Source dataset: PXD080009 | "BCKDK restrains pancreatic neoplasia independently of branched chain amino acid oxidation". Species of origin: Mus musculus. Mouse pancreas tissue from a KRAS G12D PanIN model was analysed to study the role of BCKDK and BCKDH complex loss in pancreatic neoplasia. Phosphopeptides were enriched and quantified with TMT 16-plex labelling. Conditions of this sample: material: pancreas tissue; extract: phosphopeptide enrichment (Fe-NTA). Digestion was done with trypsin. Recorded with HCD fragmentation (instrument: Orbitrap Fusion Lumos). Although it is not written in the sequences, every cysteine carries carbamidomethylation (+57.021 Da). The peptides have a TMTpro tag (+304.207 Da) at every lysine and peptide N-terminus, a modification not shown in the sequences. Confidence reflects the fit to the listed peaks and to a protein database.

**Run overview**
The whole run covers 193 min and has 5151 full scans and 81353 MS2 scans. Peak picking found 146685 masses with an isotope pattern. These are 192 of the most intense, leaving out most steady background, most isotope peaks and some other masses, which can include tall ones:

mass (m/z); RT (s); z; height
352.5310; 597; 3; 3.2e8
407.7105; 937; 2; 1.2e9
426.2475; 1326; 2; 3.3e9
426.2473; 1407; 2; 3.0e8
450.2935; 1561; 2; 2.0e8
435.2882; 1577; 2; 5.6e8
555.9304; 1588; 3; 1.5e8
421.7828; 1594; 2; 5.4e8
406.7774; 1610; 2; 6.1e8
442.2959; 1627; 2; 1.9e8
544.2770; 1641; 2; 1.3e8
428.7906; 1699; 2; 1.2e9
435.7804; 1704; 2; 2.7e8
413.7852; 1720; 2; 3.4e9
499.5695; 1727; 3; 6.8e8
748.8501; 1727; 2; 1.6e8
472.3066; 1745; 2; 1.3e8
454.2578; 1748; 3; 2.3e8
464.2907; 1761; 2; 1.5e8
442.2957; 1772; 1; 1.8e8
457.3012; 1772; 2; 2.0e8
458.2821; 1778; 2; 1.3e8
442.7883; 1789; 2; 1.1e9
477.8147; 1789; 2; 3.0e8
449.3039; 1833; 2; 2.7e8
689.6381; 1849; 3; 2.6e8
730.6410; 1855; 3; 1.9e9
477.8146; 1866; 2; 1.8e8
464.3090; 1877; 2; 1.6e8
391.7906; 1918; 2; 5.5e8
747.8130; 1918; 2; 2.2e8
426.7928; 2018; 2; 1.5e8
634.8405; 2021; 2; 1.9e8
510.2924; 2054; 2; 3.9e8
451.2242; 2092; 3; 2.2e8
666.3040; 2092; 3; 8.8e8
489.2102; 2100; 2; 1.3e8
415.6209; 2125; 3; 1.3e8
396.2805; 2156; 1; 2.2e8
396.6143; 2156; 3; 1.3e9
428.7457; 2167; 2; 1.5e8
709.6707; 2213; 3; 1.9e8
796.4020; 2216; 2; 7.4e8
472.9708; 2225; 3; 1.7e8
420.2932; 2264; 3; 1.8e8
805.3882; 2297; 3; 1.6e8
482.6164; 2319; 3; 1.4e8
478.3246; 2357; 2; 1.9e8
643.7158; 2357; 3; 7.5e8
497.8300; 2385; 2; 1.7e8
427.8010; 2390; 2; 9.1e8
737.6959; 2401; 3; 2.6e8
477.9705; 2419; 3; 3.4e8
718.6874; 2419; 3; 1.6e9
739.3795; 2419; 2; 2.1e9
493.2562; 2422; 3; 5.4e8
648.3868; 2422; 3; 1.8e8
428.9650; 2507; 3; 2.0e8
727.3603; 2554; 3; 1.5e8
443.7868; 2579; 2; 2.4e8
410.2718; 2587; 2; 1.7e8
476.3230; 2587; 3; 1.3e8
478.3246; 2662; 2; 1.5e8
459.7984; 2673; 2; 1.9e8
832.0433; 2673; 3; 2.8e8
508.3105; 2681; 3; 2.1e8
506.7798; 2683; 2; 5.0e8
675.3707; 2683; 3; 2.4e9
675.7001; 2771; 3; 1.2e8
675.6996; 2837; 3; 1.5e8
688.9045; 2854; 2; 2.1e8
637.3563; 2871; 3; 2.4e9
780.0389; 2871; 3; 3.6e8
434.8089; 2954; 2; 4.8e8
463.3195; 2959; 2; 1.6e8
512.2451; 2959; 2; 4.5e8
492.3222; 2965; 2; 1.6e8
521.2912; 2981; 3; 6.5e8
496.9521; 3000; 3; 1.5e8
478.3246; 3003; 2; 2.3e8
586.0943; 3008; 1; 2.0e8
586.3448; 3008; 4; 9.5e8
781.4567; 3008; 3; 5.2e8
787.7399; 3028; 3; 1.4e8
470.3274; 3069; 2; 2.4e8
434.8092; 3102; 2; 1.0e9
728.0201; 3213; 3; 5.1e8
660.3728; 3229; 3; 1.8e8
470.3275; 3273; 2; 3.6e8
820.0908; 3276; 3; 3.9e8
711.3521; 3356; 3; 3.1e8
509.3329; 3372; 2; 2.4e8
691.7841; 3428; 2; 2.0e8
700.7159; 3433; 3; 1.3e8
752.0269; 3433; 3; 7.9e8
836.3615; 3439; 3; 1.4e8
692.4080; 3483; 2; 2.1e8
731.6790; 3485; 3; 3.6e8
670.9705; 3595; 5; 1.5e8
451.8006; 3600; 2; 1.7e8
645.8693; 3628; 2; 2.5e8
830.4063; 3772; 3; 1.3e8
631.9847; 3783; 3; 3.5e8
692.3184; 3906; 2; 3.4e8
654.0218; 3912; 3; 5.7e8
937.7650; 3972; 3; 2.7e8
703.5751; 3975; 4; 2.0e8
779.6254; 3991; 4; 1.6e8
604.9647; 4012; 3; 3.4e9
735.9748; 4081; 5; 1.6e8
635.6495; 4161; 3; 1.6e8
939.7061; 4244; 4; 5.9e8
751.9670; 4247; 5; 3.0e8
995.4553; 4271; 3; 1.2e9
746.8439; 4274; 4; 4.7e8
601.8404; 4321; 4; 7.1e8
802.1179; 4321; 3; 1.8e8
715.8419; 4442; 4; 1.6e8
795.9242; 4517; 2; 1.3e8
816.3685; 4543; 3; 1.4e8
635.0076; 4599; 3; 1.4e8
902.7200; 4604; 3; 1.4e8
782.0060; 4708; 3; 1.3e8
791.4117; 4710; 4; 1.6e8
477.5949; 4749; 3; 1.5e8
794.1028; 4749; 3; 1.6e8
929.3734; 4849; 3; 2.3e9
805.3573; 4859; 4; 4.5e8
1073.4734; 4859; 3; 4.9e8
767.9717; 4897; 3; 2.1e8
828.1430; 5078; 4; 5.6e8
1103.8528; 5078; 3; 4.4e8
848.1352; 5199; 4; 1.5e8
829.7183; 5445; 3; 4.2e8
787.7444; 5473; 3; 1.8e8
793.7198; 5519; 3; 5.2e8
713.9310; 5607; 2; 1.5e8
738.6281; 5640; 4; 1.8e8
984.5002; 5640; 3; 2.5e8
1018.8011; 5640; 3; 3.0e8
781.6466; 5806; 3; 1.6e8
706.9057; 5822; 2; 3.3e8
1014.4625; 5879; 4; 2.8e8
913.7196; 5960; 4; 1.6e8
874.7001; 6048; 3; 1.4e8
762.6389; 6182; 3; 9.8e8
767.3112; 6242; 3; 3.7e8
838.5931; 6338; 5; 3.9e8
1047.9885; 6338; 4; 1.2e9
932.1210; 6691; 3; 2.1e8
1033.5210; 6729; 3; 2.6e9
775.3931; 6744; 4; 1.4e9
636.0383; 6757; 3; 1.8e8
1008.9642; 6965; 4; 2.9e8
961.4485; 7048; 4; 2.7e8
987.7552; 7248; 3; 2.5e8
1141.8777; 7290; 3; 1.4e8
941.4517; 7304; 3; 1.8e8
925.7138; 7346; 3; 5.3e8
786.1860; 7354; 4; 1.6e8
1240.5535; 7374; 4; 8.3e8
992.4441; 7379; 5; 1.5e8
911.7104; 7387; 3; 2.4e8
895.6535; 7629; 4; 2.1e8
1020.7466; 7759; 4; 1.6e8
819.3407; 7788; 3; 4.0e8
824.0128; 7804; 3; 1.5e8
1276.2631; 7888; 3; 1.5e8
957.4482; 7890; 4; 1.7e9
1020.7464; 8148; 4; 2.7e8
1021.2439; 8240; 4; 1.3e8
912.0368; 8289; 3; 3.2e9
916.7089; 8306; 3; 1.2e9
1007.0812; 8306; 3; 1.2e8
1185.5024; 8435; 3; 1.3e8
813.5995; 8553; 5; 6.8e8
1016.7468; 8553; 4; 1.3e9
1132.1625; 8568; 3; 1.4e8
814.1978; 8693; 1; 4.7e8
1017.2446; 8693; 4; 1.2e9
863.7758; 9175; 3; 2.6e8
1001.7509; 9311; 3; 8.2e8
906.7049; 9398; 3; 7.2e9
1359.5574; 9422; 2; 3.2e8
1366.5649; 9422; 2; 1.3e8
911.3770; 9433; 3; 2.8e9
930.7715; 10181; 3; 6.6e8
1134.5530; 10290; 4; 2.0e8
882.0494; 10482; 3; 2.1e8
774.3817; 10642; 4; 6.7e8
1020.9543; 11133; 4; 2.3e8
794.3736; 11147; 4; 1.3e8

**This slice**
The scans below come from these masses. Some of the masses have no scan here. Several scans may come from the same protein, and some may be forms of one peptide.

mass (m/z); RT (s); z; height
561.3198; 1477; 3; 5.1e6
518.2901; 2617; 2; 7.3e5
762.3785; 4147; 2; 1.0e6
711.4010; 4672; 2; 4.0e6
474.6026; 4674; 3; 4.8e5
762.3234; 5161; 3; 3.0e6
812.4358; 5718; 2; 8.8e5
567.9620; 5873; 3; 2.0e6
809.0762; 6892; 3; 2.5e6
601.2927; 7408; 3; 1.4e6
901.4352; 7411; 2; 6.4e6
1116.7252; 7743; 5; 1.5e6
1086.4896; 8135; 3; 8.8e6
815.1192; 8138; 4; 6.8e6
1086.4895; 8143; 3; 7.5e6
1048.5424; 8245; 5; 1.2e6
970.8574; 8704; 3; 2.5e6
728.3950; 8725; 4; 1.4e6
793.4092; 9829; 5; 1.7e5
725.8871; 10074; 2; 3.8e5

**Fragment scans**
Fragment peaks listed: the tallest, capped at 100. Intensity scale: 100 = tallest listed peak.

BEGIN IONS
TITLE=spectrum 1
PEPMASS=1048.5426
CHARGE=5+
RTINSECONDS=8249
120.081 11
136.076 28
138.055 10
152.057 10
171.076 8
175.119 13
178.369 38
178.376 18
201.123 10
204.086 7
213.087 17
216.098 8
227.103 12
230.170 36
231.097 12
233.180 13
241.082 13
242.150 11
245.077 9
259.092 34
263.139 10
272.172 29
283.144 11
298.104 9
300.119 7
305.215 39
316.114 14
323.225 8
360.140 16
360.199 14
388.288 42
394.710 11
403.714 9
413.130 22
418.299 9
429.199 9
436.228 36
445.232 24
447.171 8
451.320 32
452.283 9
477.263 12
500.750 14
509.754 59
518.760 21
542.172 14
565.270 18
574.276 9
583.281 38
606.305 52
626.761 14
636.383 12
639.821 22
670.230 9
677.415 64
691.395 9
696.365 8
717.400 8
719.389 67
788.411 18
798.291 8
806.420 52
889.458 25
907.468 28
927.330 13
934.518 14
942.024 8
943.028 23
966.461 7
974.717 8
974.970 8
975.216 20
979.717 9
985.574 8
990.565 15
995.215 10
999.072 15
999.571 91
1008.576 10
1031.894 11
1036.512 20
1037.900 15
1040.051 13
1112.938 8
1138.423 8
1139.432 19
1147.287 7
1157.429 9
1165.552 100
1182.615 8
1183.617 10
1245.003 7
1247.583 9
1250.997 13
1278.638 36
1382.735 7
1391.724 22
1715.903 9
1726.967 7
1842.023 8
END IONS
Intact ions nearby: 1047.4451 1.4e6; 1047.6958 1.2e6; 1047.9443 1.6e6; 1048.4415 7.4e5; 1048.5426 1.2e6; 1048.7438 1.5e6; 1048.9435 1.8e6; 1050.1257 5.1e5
What it could be:
- GDELSTEELLYFSQLQVSKPADEKETESGRNS[+79.9663]PEK selected as M+1: 0.65
- GDELSTEELLYFSQLQVSKPADEKETES[+79.9663]GRNSPEK selected as M+1: 0.15
- GDELSTEELLYFSQLQVSKPADEKET[+79.9663]ESGRNSPEK selected as M+1: 0.05
Positional isomers that this scan does not fully resolve.
Peaks accounted for (top candidate): {"451.320": "y1", "677.415": "y3", "477.263": "b2", "606.305": "b3", "719.389": "b4", "806.420": "b5", "907.468": "b6", "1036.512": "b7", "1165.552": "b8", "1278.638": "b9", "1391.724": "b10", "1182.615": "y16-H3PO4^2", "788.411": "b5-H2O", "889.458": "b6-H2O", "691.395": "a4", "298.104": "internal ADE-H2O", "316.114": "internal ADE", "360.140": "internal TEE", "447.171": "internal STEE", "120.081": "imm F", "136.076": "imm Y", "305.215": "tag ion"}

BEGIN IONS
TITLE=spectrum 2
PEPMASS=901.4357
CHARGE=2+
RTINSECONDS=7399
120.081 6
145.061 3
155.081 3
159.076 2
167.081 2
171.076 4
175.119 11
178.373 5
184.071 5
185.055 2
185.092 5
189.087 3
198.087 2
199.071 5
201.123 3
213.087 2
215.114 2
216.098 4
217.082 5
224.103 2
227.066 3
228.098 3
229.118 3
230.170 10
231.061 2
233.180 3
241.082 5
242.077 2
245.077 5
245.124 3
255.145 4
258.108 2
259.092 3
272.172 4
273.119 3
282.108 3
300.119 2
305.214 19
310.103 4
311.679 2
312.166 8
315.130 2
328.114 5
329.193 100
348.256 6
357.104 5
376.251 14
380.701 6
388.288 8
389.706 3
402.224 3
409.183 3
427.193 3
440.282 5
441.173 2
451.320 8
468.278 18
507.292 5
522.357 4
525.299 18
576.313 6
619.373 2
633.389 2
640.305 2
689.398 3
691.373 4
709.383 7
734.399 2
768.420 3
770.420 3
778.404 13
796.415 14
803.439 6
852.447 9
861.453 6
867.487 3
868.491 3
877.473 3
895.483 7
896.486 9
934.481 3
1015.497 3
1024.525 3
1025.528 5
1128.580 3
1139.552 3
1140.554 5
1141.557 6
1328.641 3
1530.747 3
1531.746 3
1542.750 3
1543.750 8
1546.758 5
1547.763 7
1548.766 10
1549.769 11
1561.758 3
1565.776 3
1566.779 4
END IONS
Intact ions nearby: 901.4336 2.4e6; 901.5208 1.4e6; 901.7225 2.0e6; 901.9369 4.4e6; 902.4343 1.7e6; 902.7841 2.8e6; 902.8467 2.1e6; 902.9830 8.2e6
What it could be:
- AMS[+79.9663]LNMLNVDGPR: 0.99
Peaks accounted for: {"175.119": "y1", "272.172": "y2", "329.193": "y3", "770.420": "y7", "1015.497": "y9", "1128.580": "y10", "376.251": "b1", "507.292": "b2", "255.145": "y2-NH3", "312.166": "y3-NH3", "427.193": "y4-NH3", "640.305": "y6-NH3", "1328.641": "y12-H3PO4", "576.313": "b3-H3PO4", "689.398": "b4-H3PO4", "803.439": "b5-H3PO4", "934.481": "b6-H3PO4", "348.256": "a1", "852.447": "precursor-H3PO4^2", "305.214": "tag ion"}

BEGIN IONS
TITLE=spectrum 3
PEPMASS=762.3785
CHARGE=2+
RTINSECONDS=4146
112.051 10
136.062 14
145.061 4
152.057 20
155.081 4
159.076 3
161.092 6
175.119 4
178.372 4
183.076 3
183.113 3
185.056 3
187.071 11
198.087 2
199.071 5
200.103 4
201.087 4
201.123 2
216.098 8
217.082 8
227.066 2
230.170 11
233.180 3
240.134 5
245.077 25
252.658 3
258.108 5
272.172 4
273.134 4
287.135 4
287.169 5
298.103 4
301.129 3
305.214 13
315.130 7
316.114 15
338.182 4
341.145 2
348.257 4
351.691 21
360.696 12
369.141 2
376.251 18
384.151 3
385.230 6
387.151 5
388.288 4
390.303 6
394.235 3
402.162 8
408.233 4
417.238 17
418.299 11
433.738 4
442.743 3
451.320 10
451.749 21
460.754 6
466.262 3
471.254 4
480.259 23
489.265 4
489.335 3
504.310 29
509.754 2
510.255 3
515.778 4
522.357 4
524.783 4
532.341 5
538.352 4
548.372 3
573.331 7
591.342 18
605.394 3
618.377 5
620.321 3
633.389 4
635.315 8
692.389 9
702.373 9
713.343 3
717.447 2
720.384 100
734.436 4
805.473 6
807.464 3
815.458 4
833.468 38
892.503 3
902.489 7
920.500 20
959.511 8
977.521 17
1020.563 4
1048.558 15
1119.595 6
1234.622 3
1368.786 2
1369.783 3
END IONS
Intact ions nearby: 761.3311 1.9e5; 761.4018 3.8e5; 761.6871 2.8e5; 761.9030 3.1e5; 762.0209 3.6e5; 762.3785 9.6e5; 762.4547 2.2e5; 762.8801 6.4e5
What it could be:
- AQSELSGAADEAA: 0.99
Peaks accounted for: {"161.092": "y2", "376.251": "b1", "504.310": "b2", "591.342": "b3", "720.384": "b4", "833.468": "b5", "920.500": "b6", "977.521": "b7", "1048.558": "b8", "1119.595": "b9", "1234.622": "b10", "387.151": "y4-H2O", "573.331": "b3-H2O", "702.373": "b4-H2O", "815.458": "b5-H2O", "902.489": "b6-H2O", "959.511": "b7-H2O", "348.257": "a1", "692.389": "a4", "805.473": "a5", "892.503": "a6", "1020.563": "a8", "198.087": "internal SGA-H2O", "200.103": "internal GAA", "216.098": "internal SGA", "258.108": "internal AAD", "287.135": "internal SGAA", "298.103": "internal ADE-H2O", "315.130": "internal GAAD", "316.114": "internal ADE", "305.214": "tag ion"}

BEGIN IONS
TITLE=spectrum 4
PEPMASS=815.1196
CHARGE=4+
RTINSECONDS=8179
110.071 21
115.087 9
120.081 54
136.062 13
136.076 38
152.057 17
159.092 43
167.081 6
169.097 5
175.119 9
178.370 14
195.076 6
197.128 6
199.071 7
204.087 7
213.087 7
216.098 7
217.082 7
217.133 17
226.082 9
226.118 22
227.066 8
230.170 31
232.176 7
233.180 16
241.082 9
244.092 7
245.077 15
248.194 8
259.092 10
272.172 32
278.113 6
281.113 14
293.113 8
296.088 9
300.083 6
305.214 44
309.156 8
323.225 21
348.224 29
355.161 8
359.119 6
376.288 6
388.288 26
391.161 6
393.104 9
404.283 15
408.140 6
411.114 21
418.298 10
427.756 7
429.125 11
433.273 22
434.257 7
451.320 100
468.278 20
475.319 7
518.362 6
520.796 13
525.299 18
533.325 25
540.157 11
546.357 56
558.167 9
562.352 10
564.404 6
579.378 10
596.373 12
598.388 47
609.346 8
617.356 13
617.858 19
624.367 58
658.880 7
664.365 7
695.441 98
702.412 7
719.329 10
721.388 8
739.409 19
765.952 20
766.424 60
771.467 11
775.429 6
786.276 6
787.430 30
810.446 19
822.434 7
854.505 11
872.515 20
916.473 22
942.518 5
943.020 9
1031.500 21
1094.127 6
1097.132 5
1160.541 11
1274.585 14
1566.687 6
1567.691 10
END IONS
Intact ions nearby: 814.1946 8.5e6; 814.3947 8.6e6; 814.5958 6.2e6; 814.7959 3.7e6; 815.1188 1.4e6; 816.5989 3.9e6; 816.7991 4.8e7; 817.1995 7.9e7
What it could be:
- YGVYEDENYEVES[+79.9663]DDEEIPFK: 0.98
Peaks accounted for: {"451.320": "y1", "598.388": "y2", "695.441": "y3", "348.224": "y3^2", "468.278": "b1", "525.299": "b2", "624.367": "b3", "787.430": "b4", "916.473": "b5", "1031.500": "b6", "1160.541": "b7", "1274.585": "b8", "1566.687": "b10", "596.373": "a3", "359.119": "internal DEN", "408.140": "internal YED", "120.081": "imm F", "136.076": "imm Y", "305.214": "tag ion", "1567.691": "b10 isotope"}

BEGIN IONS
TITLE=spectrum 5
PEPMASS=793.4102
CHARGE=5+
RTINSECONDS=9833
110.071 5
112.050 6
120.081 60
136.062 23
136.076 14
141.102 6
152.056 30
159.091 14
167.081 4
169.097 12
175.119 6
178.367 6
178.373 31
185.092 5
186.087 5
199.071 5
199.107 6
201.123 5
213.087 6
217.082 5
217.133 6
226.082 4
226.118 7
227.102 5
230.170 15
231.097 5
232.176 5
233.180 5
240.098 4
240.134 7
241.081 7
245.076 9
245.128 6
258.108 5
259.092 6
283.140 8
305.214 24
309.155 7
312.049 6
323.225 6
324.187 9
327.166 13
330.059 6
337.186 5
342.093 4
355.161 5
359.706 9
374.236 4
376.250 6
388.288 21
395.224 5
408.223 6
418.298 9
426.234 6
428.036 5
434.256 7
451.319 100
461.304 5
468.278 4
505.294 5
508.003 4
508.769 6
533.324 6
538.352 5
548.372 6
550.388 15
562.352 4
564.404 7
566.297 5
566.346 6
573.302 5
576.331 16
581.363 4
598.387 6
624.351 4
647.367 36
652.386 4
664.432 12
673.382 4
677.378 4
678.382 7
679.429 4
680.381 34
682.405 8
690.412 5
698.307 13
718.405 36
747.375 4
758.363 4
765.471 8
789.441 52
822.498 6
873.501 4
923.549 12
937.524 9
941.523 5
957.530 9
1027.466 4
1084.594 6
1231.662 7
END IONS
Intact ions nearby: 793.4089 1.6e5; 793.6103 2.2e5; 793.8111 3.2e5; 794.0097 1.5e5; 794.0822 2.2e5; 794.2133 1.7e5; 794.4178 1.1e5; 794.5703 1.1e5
What it could be:
- AEAAAAPAPAAGPGQMSFTFASPTQVFFDSANVK: 0.90
Peaks accounted for: {"451.319": "y1", "550.388": "y2", "664.432": "y3", "822.498": "y5", "937.524": "y6", "1084.594": "y7", "1231.662": "y8", "376.250": "b1", "505.294": "b2", "576.331": "b3", "647.367": "b4", "718.405": "b5", "789.441": "b6", "957.530": "b8", "690.412": "a5", "226.118": "internal AGP", "240.134": "internal AAP", "283.140": "internal PGQ", "309.155": "internal PTQ-H2O", "327.166": "internal PTQ", "337.186": "internal APAP", "408.223": "internal PAPAA", "426.234": "internal PTQV", "573.302": "internal PTQVF", "120.081": "imm F", "305.214": "tag ion"}

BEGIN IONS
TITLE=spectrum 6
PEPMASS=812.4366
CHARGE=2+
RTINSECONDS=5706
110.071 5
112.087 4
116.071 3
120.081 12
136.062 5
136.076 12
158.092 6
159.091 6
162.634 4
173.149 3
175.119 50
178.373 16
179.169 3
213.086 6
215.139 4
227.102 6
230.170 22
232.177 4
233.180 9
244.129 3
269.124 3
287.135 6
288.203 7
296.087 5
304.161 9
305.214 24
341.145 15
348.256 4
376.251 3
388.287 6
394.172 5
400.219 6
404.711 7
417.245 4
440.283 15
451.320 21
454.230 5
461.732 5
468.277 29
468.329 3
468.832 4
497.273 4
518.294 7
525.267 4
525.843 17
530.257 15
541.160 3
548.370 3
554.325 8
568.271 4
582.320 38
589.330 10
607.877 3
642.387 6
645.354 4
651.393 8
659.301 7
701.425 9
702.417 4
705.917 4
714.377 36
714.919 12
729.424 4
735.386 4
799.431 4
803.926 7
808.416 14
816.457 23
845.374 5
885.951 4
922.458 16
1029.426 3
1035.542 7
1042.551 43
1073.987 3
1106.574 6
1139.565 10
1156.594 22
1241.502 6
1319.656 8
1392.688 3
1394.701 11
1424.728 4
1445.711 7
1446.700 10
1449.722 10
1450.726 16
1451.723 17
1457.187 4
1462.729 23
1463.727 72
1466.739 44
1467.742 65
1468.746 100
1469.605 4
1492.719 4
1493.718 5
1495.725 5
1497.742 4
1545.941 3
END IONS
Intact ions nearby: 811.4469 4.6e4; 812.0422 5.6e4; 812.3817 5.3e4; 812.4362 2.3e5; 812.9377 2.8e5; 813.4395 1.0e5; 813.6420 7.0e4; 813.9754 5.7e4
What it could be:
- YNPENLATLER: 0.99
Peaks accounted for: {"175.119": "y1", "304.161": "y2", "417.245": "y3", "518.294": "y4", "589.330": "y5", "702.417": "y6", "816.457": "y7", "1042.551": "y9", "1156.594": "y10", "468.277": "b1", "582.320": "b2", "808.416": "b4", "922.458": "b5", "1035.542": "b6", "1106.574": "b7", "158.092": "y1-NH3", "287.135": "y2-NH3", "400.219": "y3-NH3", "799.431": "y7-NH3", "1139.565": "y10-NH3", "440.283": "a1", "554.325": "a2", "803.926": "precursor-NH3^2", "341.145": "internal NPE", "454.230": "internal PENL", "525.267": "internal PENLA", "112.087": "imm R-NH3", "136.076": "imm Y", "305.214": "tag ion"}

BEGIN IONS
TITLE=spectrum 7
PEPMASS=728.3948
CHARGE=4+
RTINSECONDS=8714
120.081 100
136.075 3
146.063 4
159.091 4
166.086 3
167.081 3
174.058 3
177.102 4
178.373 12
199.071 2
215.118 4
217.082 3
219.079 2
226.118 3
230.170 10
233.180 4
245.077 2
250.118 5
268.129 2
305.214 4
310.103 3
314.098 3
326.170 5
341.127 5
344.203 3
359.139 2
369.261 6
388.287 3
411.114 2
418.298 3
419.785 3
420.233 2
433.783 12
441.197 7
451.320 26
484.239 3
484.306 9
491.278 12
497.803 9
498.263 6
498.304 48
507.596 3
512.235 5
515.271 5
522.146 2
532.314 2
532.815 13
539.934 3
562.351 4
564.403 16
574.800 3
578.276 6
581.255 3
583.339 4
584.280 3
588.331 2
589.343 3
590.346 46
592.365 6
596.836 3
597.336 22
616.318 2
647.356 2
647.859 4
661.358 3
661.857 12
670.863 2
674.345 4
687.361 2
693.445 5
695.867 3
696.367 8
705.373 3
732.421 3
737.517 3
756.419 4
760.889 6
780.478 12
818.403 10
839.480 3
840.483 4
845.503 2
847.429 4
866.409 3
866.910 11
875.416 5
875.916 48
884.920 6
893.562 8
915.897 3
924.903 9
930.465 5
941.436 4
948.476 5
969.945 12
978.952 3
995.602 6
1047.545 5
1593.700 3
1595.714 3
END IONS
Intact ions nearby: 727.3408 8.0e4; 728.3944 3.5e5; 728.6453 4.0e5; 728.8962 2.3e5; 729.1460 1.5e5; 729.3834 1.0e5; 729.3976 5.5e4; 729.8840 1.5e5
What it could be:
- GEVPCTVTTASPLDDAVLSELK: 0.99
Peaks accounted for: {"451.320": "y1", "564.403": "y2", "693.445": "y3", "780.478": "y4", "893.562": "y5", "491.278": "b2", "590.346": "b3", "847.429": "b5", "948.476": "b6", "1047.545": "b7", "930.465": "b6-H2O", "562.351": "a3", "326.170": "internal EVP", "341.127": "internal PCT-H2O", "359.139": "internal PCT", "441.197": "internal PLDD", "512.235": "internal PLDDA", "305.214": "tag ion"}

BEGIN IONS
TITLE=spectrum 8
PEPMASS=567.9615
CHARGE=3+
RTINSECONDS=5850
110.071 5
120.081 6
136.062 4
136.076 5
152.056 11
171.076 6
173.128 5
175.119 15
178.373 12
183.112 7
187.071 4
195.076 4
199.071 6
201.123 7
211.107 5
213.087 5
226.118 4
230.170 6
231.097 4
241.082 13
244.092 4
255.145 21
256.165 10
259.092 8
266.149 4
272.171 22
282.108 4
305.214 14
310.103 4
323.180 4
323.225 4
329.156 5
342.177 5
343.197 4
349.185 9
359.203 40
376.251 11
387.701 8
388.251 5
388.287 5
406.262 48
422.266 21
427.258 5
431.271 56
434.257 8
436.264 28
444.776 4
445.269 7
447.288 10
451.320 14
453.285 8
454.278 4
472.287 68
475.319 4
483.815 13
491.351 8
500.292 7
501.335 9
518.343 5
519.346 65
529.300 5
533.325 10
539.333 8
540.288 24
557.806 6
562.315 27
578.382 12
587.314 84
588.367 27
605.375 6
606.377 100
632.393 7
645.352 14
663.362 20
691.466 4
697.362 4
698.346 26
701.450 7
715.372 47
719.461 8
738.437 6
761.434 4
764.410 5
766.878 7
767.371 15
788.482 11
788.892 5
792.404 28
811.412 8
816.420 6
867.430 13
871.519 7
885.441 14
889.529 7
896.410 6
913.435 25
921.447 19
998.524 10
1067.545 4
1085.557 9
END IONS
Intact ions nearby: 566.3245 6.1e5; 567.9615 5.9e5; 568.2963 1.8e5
What it could be:
- TLSIS[+79.9663]TQDLSPR: 0.98
Peaks accounted for: {"175.119": "y1", "272.171": "y2", "359.203": "y3", "472.287": "y4", "587.314": "y5", "715.372": "y6", "816.420": "y7", "406.262": "b1", "519.346": "b2", "606.377": "b3", "719.461": "b4", "255.145": "y2-NH3", "342.177": "y3-NH3", "454.278": "y4-H2O", "697.362": "y6-H2O", "698.346": "y6-NH3", "349.185": "y6-H2O^2", "885.441": "y8-H3PO4", "998.524": "y9-H3PO4", "1085.557": "y10-H3PO4", "501.335": "b2-H2O", "588.367": "b3-H2O", "701.450": "b4-H2O", "788.482": "b5-H3PO4", "889.529": "b6-H3PO4", "491.351": "a2", "578.382": "a3", "691.466": "a4", "173.128": "internal LS-CO", "183.112": "internal LS-H2O", "201.123": "internal LS", "244.092": "internal QD", "305.214": "tag ion"}

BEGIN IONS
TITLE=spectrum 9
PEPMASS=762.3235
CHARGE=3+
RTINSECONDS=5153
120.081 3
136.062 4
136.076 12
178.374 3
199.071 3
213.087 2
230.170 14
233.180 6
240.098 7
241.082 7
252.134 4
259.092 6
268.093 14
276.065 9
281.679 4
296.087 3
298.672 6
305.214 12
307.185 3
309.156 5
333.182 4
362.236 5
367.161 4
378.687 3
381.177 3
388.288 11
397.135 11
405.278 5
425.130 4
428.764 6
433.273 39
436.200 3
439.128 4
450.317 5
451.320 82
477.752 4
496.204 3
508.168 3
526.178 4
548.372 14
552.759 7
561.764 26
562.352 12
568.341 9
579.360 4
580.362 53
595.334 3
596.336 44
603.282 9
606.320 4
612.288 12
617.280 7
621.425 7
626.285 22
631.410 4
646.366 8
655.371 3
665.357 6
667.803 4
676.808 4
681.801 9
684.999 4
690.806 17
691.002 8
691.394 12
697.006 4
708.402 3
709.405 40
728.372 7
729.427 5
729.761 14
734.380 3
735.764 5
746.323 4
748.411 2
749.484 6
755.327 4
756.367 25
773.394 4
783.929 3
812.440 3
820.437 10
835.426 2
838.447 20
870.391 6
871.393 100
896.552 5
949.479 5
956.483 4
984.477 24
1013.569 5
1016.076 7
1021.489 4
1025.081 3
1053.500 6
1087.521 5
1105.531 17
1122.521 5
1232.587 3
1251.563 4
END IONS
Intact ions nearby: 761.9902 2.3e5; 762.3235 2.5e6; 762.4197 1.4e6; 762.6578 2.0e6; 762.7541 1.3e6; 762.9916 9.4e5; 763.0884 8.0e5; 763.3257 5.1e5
What it could be:
- GAYCDLS[+79.9663]S[+79.9663]EEEEK: 0.99
Peaks accounted for: {"451.320": "y1", "580.362": "y2", "709.405": "y3", "838.447": "y4", "362.236": "b1", "433.273": "b2", "596.336": "b3", "756.367": "b4", "871.393": "b5", "984.477": "b6", "562.352": "y2-H2O", "281.679": "y2-H2O^2", "691.394": "y3-H2O", "820.437": "y4-H2O", "949.479": "y5-H2O", "1053.500": "b7-H3PO4", "405.278": "a2", "568.341": "a3", "728.372": "a4", "956.483": "a6", "241.082": "internal EE-H2O", "259.092": "internal EE", "276.065": "internal CD", "439.128": "internal YCD", "136.076": "imm Y", "305.214": "tag ion"}

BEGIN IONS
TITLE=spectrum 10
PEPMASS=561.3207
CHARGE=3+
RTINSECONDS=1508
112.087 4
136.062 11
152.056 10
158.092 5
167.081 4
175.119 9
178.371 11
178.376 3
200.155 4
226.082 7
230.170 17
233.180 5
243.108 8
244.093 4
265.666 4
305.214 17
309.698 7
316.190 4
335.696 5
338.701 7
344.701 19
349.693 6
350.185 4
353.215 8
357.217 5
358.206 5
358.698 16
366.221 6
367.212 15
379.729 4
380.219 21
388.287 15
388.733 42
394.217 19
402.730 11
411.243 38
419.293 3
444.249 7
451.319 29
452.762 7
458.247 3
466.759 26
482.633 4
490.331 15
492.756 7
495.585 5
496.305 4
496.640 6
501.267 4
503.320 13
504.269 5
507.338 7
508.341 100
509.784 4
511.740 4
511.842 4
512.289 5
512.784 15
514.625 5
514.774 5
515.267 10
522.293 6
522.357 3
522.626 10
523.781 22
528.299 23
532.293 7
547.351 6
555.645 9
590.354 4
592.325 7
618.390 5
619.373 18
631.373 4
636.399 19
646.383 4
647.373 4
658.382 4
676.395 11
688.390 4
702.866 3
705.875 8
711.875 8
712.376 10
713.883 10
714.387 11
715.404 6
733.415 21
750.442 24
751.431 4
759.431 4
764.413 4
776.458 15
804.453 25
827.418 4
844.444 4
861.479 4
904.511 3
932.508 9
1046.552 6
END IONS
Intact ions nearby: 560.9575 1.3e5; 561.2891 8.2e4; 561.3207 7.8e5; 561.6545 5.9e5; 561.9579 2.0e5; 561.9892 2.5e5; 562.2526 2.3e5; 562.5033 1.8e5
What it could be:
- IEWAQNQGK: 0.75
Peaks accounted for: {"451.319": "y1", "508.341": "y2", "636.399": "y3", "750.442": "y4", "547.351": "b2", "733.415": "b3", "804.453": "b4", "932.508": "b5", "1046.552": "b6", "490.331": "y2-H2O", "618.390": "y3-H2O", "619.373": "y3-NH3", "367.212": "y4-NH3^2", "861.479": "y5-NH3", "466.759": "y6-NH3^2", "715.404": "b3-H2O", "776.458": "a4", "555.645": "precursor-NH3^3", "305.214": "tag ion"}

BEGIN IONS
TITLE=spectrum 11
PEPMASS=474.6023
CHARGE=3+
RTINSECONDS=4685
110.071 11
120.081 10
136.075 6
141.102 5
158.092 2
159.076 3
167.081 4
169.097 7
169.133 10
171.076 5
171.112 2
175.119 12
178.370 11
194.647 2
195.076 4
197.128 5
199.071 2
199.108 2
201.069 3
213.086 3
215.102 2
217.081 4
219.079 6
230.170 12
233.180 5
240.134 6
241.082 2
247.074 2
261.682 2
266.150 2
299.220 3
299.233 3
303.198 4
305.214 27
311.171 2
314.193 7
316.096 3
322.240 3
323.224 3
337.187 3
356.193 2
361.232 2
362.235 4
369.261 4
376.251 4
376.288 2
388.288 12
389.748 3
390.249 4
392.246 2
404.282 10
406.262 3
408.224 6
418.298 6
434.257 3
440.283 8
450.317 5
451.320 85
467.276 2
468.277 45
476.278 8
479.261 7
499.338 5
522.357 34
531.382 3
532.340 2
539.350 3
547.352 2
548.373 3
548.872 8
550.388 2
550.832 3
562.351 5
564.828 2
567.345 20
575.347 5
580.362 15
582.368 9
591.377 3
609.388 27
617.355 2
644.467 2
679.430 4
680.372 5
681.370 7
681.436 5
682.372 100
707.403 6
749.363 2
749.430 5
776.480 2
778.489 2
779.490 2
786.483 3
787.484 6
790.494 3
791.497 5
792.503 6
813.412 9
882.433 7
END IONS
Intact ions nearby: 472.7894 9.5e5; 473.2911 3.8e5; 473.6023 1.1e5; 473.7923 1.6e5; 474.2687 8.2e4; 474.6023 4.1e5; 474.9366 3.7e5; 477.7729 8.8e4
What it could be:
- YVDMSAK: 0.85
Peaks accounted for: {"451.320": "y1", "522.357": "y2", "261.682": "y2^2", "609.388": "y3", "468.277": "b1", "567.345": "b2", "682.372": "b3", "813.412": "b4", "591.377": "y3-H2O", "882.433": "b5-H2O", "440.283": "a1", "539.350": "a2", "159.076": "internal SA", "201.069": "internal MS-H2O", "215.102": "internal VD", "219.079": "internal MS", "247.074": "internal DM", "136.075": "imm Y", "305.214": "tag ion"}

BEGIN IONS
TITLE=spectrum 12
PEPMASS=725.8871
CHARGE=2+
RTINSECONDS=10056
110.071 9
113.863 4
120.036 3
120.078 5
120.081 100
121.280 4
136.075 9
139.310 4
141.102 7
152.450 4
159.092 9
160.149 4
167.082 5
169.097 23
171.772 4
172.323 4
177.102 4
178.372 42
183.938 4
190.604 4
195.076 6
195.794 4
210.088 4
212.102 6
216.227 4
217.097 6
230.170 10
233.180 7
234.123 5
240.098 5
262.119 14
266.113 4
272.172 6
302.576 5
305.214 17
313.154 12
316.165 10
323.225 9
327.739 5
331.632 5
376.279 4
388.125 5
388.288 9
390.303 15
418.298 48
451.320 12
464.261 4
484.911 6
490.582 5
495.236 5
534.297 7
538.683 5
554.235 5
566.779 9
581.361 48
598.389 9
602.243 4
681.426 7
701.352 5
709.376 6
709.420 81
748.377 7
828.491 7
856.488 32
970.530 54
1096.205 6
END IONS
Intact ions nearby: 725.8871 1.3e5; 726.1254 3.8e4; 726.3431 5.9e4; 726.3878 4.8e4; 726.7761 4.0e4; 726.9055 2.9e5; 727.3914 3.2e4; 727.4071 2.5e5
What it could be:
- LYQFNPAFF: 0.98
Peaks accounted for: {"313.154": "y2", "418.298": "b1", "581.361": "b2", "709.420": "b3", "856.488": "b4", "970.530": "b5", "390.303": "a1", "681.426": "a3", "828.491": "a4", "141.102": "internal PA-CO", "169.097": "internal PA", "212.102": "internal NP", "234.123": "internal FN-CO", "262.119": "internal FN", "316.165": "internal PAF", "120.081": "imm F", "136.075": "imm Y", "305.214": "tag ion"}

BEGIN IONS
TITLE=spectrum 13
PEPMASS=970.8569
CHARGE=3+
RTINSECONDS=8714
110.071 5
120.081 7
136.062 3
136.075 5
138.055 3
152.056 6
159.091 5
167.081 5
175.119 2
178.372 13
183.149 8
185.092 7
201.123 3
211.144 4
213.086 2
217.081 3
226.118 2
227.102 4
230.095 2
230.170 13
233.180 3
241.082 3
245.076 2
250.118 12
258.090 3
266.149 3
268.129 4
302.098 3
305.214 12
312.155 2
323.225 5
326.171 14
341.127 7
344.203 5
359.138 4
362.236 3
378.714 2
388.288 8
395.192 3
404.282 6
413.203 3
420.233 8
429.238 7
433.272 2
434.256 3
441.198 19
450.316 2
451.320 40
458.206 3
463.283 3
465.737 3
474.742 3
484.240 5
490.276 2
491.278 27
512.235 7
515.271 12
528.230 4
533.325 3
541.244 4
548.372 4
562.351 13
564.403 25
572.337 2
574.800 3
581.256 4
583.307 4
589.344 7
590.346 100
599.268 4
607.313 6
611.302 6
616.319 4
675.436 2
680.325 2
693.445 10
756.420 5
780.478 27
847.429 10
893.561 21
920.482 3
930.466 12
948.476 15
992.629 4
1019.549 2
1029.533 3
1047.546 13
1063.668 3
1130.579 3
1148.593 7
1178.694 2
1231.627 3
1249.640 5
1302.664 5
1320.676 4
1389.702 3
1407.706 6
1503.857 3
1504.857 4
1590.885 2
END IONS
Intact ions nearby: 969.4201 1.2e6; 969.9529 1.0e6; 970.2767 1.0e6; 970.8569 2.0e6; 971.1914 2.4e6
Same neutral mass as scan 7, in a different charge state and at about the same time. Shared peaks include scan 7's b5, b6, b7, y1, y2, y3, y4 and y5.
What it could be:
- GEVPCTVTTASPLDDAVLSELK: 0.99
Peaks accounted for: {"451.320": "y1", "564.403": "y2", "693.445": "y3", "780.478": "y4", "893.561": "y5", "992.629": "y6", "1063.668": "y7", "1178.694": "y8", "1503.857": "y11", "1590.885": "y12", "362.236": "b1", "491.278": "b2", "590.346": "b3", "847.429": "b5", "948.476": "b6", "1047.546": "b7", "1148.593": "b8", "1249.640": "b9", "1320.676": "b10", "1407.706": "b11", "675.436": "y3-H2O", "572.337": "b3-H2O", "930.466": "b6-H2O", "1029.533": "b7-H2O", "1130.579": "b8-H2O", "1231.627": "b9-H2O", "1302.664": "b10-H2O", "1389.702": "b11-H2O", "463.283": "a2", "562.351": "a3", "920.482": "a6", "1019.549": "a7", "167.081": "internal SP-H2O", "183.149": "internal PL-CO", "185.092": "internal SP", "201.123": "internal TV", "211.144": "internal PL", "217.081": "internal SE", "230.095": "internal PC-CO", "258.090": "internal PC", "302.098": "internal DDA", "326.171": "internal EVP", "341.127": "internal PCT-H2O", "359.138": "internal PCT", "413.203": "internal SPLD", "441.198": "internal PLDD", "458.206": "internal VPCT", "512.235": "internal PLDDA", "611.302": "internal PLDDAV", "305.214": "tag ion", "1504.857": "y11 isotope"}

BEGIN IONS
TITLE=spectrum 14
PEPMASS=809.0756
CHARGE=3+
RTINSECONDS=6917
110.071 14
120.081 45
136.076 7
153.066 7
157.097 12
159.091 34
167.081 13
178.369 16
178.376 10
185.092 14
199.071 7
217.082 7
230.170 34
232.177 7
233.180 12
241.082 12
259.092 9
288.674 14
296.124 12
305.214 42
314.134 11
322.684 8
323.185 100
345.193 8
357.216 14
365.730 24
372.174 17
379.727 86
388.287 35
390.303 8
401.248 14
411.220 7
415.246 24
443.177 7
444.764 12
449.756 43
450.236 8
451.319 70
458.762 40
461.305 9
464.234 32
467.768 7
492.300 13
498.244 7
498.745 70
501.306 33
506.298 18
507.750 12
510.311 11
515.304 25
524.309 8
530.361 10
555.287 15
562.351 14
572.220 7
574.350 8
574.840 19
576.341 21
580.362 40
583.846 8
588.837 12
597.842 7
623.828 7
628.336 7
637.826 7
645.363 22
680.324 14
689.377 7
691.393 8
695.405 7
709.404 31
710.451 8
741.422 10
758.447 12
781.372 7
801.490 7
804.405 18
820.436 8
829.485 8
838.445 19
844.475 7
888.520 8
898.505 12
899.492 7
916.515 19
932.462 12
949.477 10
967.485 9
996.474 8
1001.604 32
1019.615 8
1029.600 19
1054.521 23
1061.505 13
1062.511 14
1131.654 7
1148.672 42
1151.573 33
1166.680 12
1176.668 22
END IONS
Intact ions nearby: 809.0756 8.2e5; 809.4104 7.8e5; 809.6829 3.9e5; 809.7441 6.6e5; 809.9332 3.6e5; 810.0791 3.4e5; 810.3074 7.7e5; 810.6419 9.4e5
What it could be:
- RDS[+79.9663]LASLFPSEEEEK: 0.99
Peaks accounted for: {"451.319": "y1", "580.362": "y2", "709.404": "y3", "838.445": "y4", "967.485": "y5", "1054.521": "y6", "1151.573": "y7", "576.341": "b2", "288.674": "b2^2", "372.174": "b3^2", "464.234": "b5^2", "507.750": "b6^2", "637.826": "b8^2", "562.351": "y2-H2O", "691.393": "y3-H2O", "820.436": "y4-H2O", "949.477": "y5-H2O", "645.363": "b3-H3PO4", "323.185": "b3-H3PO4^2", "758.447": "b4-H3PO4", "379.727": "b4-H3PO4^2", "829.485": "b5-H3PO4", "415.246": "b5-H3PO4^2", "916.515": "b6-H3PO4", "996.474": "b6-H2O", "458.762": "b6-H3PO4^2", "498.745": "b6-H2O^2", "1029.600": "b7-H3PO4", "515.304": "b7-H3PO4^2", "555.287": "b7-H2O^2", "1176.668": "b8-H3PO4", "588.837": "b8-H3PO4^2", "157.097": "internal PS-CO", "167.081": "internal PS-H2O", "185.092": "internal PS", "199.071": "internal SE-H2O", "217.082": "internal SE", "241.082": "internal EE-H2O", "259.092": "internal EE", "296.124": "internal PSE-H2O", "314.134": "internal PSE", "443.177": "internal PSEE", "572.220": "internal PSEEE", "120.081": "imm F", "305.214": "tag ion"}

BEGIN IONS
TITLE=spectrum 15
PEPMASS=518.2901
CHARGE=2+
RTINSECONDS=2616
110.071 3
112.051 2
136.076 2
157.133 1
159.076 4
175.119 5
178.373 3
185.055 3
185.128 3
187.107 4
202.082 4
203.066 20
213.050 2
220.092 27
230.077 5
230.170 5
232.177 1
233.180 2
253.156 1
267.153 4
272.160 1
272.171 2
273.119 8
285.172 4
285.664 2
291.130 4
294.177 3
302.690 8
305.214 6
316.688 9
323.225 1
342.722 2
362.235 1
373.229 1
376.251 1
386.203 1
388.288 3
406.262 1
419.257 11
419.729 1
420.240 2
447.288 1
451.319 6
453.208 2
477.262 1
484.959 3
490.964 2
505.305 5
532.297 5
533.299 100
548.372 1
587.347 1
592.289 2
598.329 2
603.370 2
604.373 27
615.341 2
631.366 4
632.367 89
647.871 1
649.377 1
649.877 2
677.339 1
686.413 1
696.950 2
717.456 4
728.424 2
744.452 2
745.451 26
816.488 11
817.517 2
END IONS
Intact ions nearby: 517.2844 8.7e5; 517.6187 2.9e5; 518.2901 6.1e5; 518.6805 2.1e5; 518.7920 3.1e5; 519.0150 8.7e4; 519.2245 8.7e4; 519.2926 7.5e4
What it could be:
- NNVIASN: 0.95
Peaks accounted for: {"220.092": "y2", "291.130": "y3", "419.257": "b1", "533.299": "b2", "632.367": "b3", "745.451": "b4", "816.488": "b5", "202.082": "y2-H2O", "203.066": "y2-NH3", "273.119": "y3-H2O", "386.203": "y4-H2O", "615.341": "b3-NH3", "728.424": "b4-NH3", "505.305": "a2", "604.373": "a3", "717.456": "a4", "157.133": "internal IA-CO", "159.076": "internal AS", "185.128": "internal IA", "272.160": "internal IAS", "305.214": "tag ion"}

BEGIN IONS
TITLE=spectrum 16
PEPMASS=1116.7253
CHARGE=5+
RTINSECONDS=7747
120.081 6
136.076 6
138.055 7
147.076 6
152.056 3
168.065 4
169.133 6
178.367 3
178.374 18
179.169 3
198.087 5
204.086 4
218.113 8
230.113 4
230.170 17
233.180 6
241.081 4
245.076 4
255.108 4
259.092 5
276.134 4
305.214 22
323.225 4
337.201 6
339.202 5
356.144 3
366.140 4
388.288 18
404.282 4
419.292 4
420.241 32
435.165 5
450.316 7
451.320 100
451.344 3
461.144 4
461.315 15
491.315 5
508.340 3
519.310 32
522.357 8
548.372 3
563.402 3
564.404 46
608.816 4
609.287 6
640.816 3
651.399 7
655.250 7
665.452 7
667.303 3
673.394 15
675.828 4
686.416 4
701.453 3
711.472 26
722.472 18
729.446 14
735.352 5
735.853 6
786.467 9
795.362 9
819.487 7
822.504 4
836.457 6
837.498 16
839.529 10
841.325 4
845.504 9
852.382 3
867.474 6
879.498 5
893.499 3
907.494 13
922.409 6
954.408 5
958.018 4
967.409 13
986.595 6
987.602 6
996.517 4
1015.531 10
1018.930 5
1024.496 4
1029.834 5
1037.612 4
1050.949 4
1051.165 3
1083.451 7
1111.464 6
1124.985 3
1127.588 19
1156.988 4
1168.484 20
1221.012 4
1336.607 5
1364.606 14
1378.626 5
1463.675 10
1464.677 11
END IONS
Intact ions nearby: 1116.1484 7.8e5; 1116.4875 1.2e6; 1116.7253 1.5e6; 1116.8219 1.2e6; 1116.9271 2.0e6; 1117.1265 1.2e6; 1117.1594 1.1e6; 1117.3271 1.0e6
What it could be:
- DVPLGPEDPKEEDGS[+79.9663]FDYS[+79.9663]DEDNKPLQGS[+79.9663]QTSLDGTIK: 0.15
- DVPLGPEDPKEEDGSFDYS[+79.9663]DEDNKPLQGS[+79.9663]QT[+79.9663]SLDGTIK: 0.10
- DVPLGPEDPKEEDGS[+79.9663]FDYSDEDNKPLQGS[+79.9663]QT[+79.9663]SLDGTIK: 0.05
- DVPLGPEDPKEEDGS[+79.9663]FDYS[+79.9663]DEDNKPLQGSQT[+79.9663]SLDGTIK: 0.05
Positional isomers that this scan does not fully resolve.
Peaks accounted for (top candidate): {"451.320": "y1", "564.404": "y2", "665.452": "y3", "722.472": "y4", "837.498": "y5", "1037.612": "y7", "420.241": "b1", "519.310": "b2", "729.446": "b4", "786.467": "b5", "1127.588": "b8", "893.499": "b11^2", "958.018": "b12^2", "1015.531": "b13^2", "819.487": "y5-H2O", "491.315": "a2", "701.453": "a4", "339.202": "internal PLQ", "609.287": "internal PLGPED", "120.081": "imm F", "136.076": "imm Y", "305.214": "tag ion"}

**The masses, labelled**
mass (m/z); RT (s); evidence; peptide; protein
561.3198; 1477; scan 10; IEWAQNQGK (uncertain); -
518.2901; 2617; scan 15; NNVIASN; Cela1
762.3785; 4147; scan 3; AQSELSGAADEAA; Atp5f1d
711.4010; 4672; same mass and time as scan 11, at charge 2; YVDMSAK; Atp5po
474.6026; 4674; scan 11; YVDMSAK; Atp5po
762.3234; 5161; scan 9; GAYCDLS[+79.9663]S[+79.9663]EEEEK; Rnf113a2
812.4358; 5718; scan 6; YNPENLATLER; Eif3k
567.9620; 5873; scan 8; TLSIS[+79.9663]TQDLSPR; Klc3
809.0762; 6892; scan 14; RDS[+79.9663]LASLFPSEEEEK; Klc3
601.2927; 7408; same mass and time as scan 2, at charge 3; AMS[+79.9663]LNMLNVDGPR; Klc3
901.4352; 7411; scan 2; AMS[+79.9663]LNMLNVDGPR; Klc3
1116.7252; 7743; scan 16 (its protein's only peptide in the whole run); DVPLGPEDPKEEDGS[+79.9663]FDYS[+79.9663]DEDNKPLQGS[+79.9663]QTSLDGTIK (only a guess); Nfasc, if the peptide is right (rests on one peptide)
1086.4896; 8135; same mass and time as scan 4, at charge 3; YGVYEDENYEVES[+79.9663]DDEEIPFK; Rnf113a2
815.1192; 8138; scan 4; YGVYEDENYEVES[+79.9663]DDEEIPFK; Rnf113a2
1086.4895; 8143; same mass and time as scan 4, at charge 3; YGVYEDENYEVES[+79.9663]DDEEIPFK; Rnf113a2
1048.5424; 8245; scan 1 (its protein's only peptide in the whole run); GDELSTEELLYFSQLQVSKPADEKETESGRNS[+79.9663]PEK selected as M+1 (site uncertain); Tbc1d8b (rests on one peptide)
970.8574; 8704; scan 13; GEVPCTVTTASPLDDAVLSELK; Atp5po
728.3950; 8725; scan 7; GEVPCTVTTASPLDDAVLSELK; Atp5po
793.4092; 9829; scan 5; AEAAAAPAPAAGPGQMSFTFASPTQVFFDSANVK; Atp5f1d
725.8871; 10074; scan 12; LYQFNPAFF; Eif3k

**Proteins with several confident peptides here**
- Scans 2, 8 and 14: 3 peptides of Kinesin light chain 3 (Klc3, Q91W40). These scans cover residues 171-185, 465-477 and 497-508 of its 508 residues.
- Scans 3 and 5: 2 peptides of ATP synthase F(1) complex subunit delta, mitochondrial (Atp5f1d, Q9D3D9). These scans cover residues 23-56 and 137-149 of its 168 residues.
- Scans 4 and 9: 2 peptides of RING finger protein 113A (Rnf113a2, Q9D7A3). These scans cover residues 78-90 and 241-261 of its 345 residues.
- Scans 6 and 12: 2 peptides of Eukaryotic translation initiation factor 3 subunit K (Eif3k, Q9DBZ5). These scans cover residues 21-31 and 53-61 of its 218 residues.
- Scans 7, 11 and 13: 2 peptides of ATP synthase peripheral stalk subunit OSCP, mitochondrial (Atp5po, Q9DB20). These scans cover residues 137-158 and 193-199 of its 213 residues.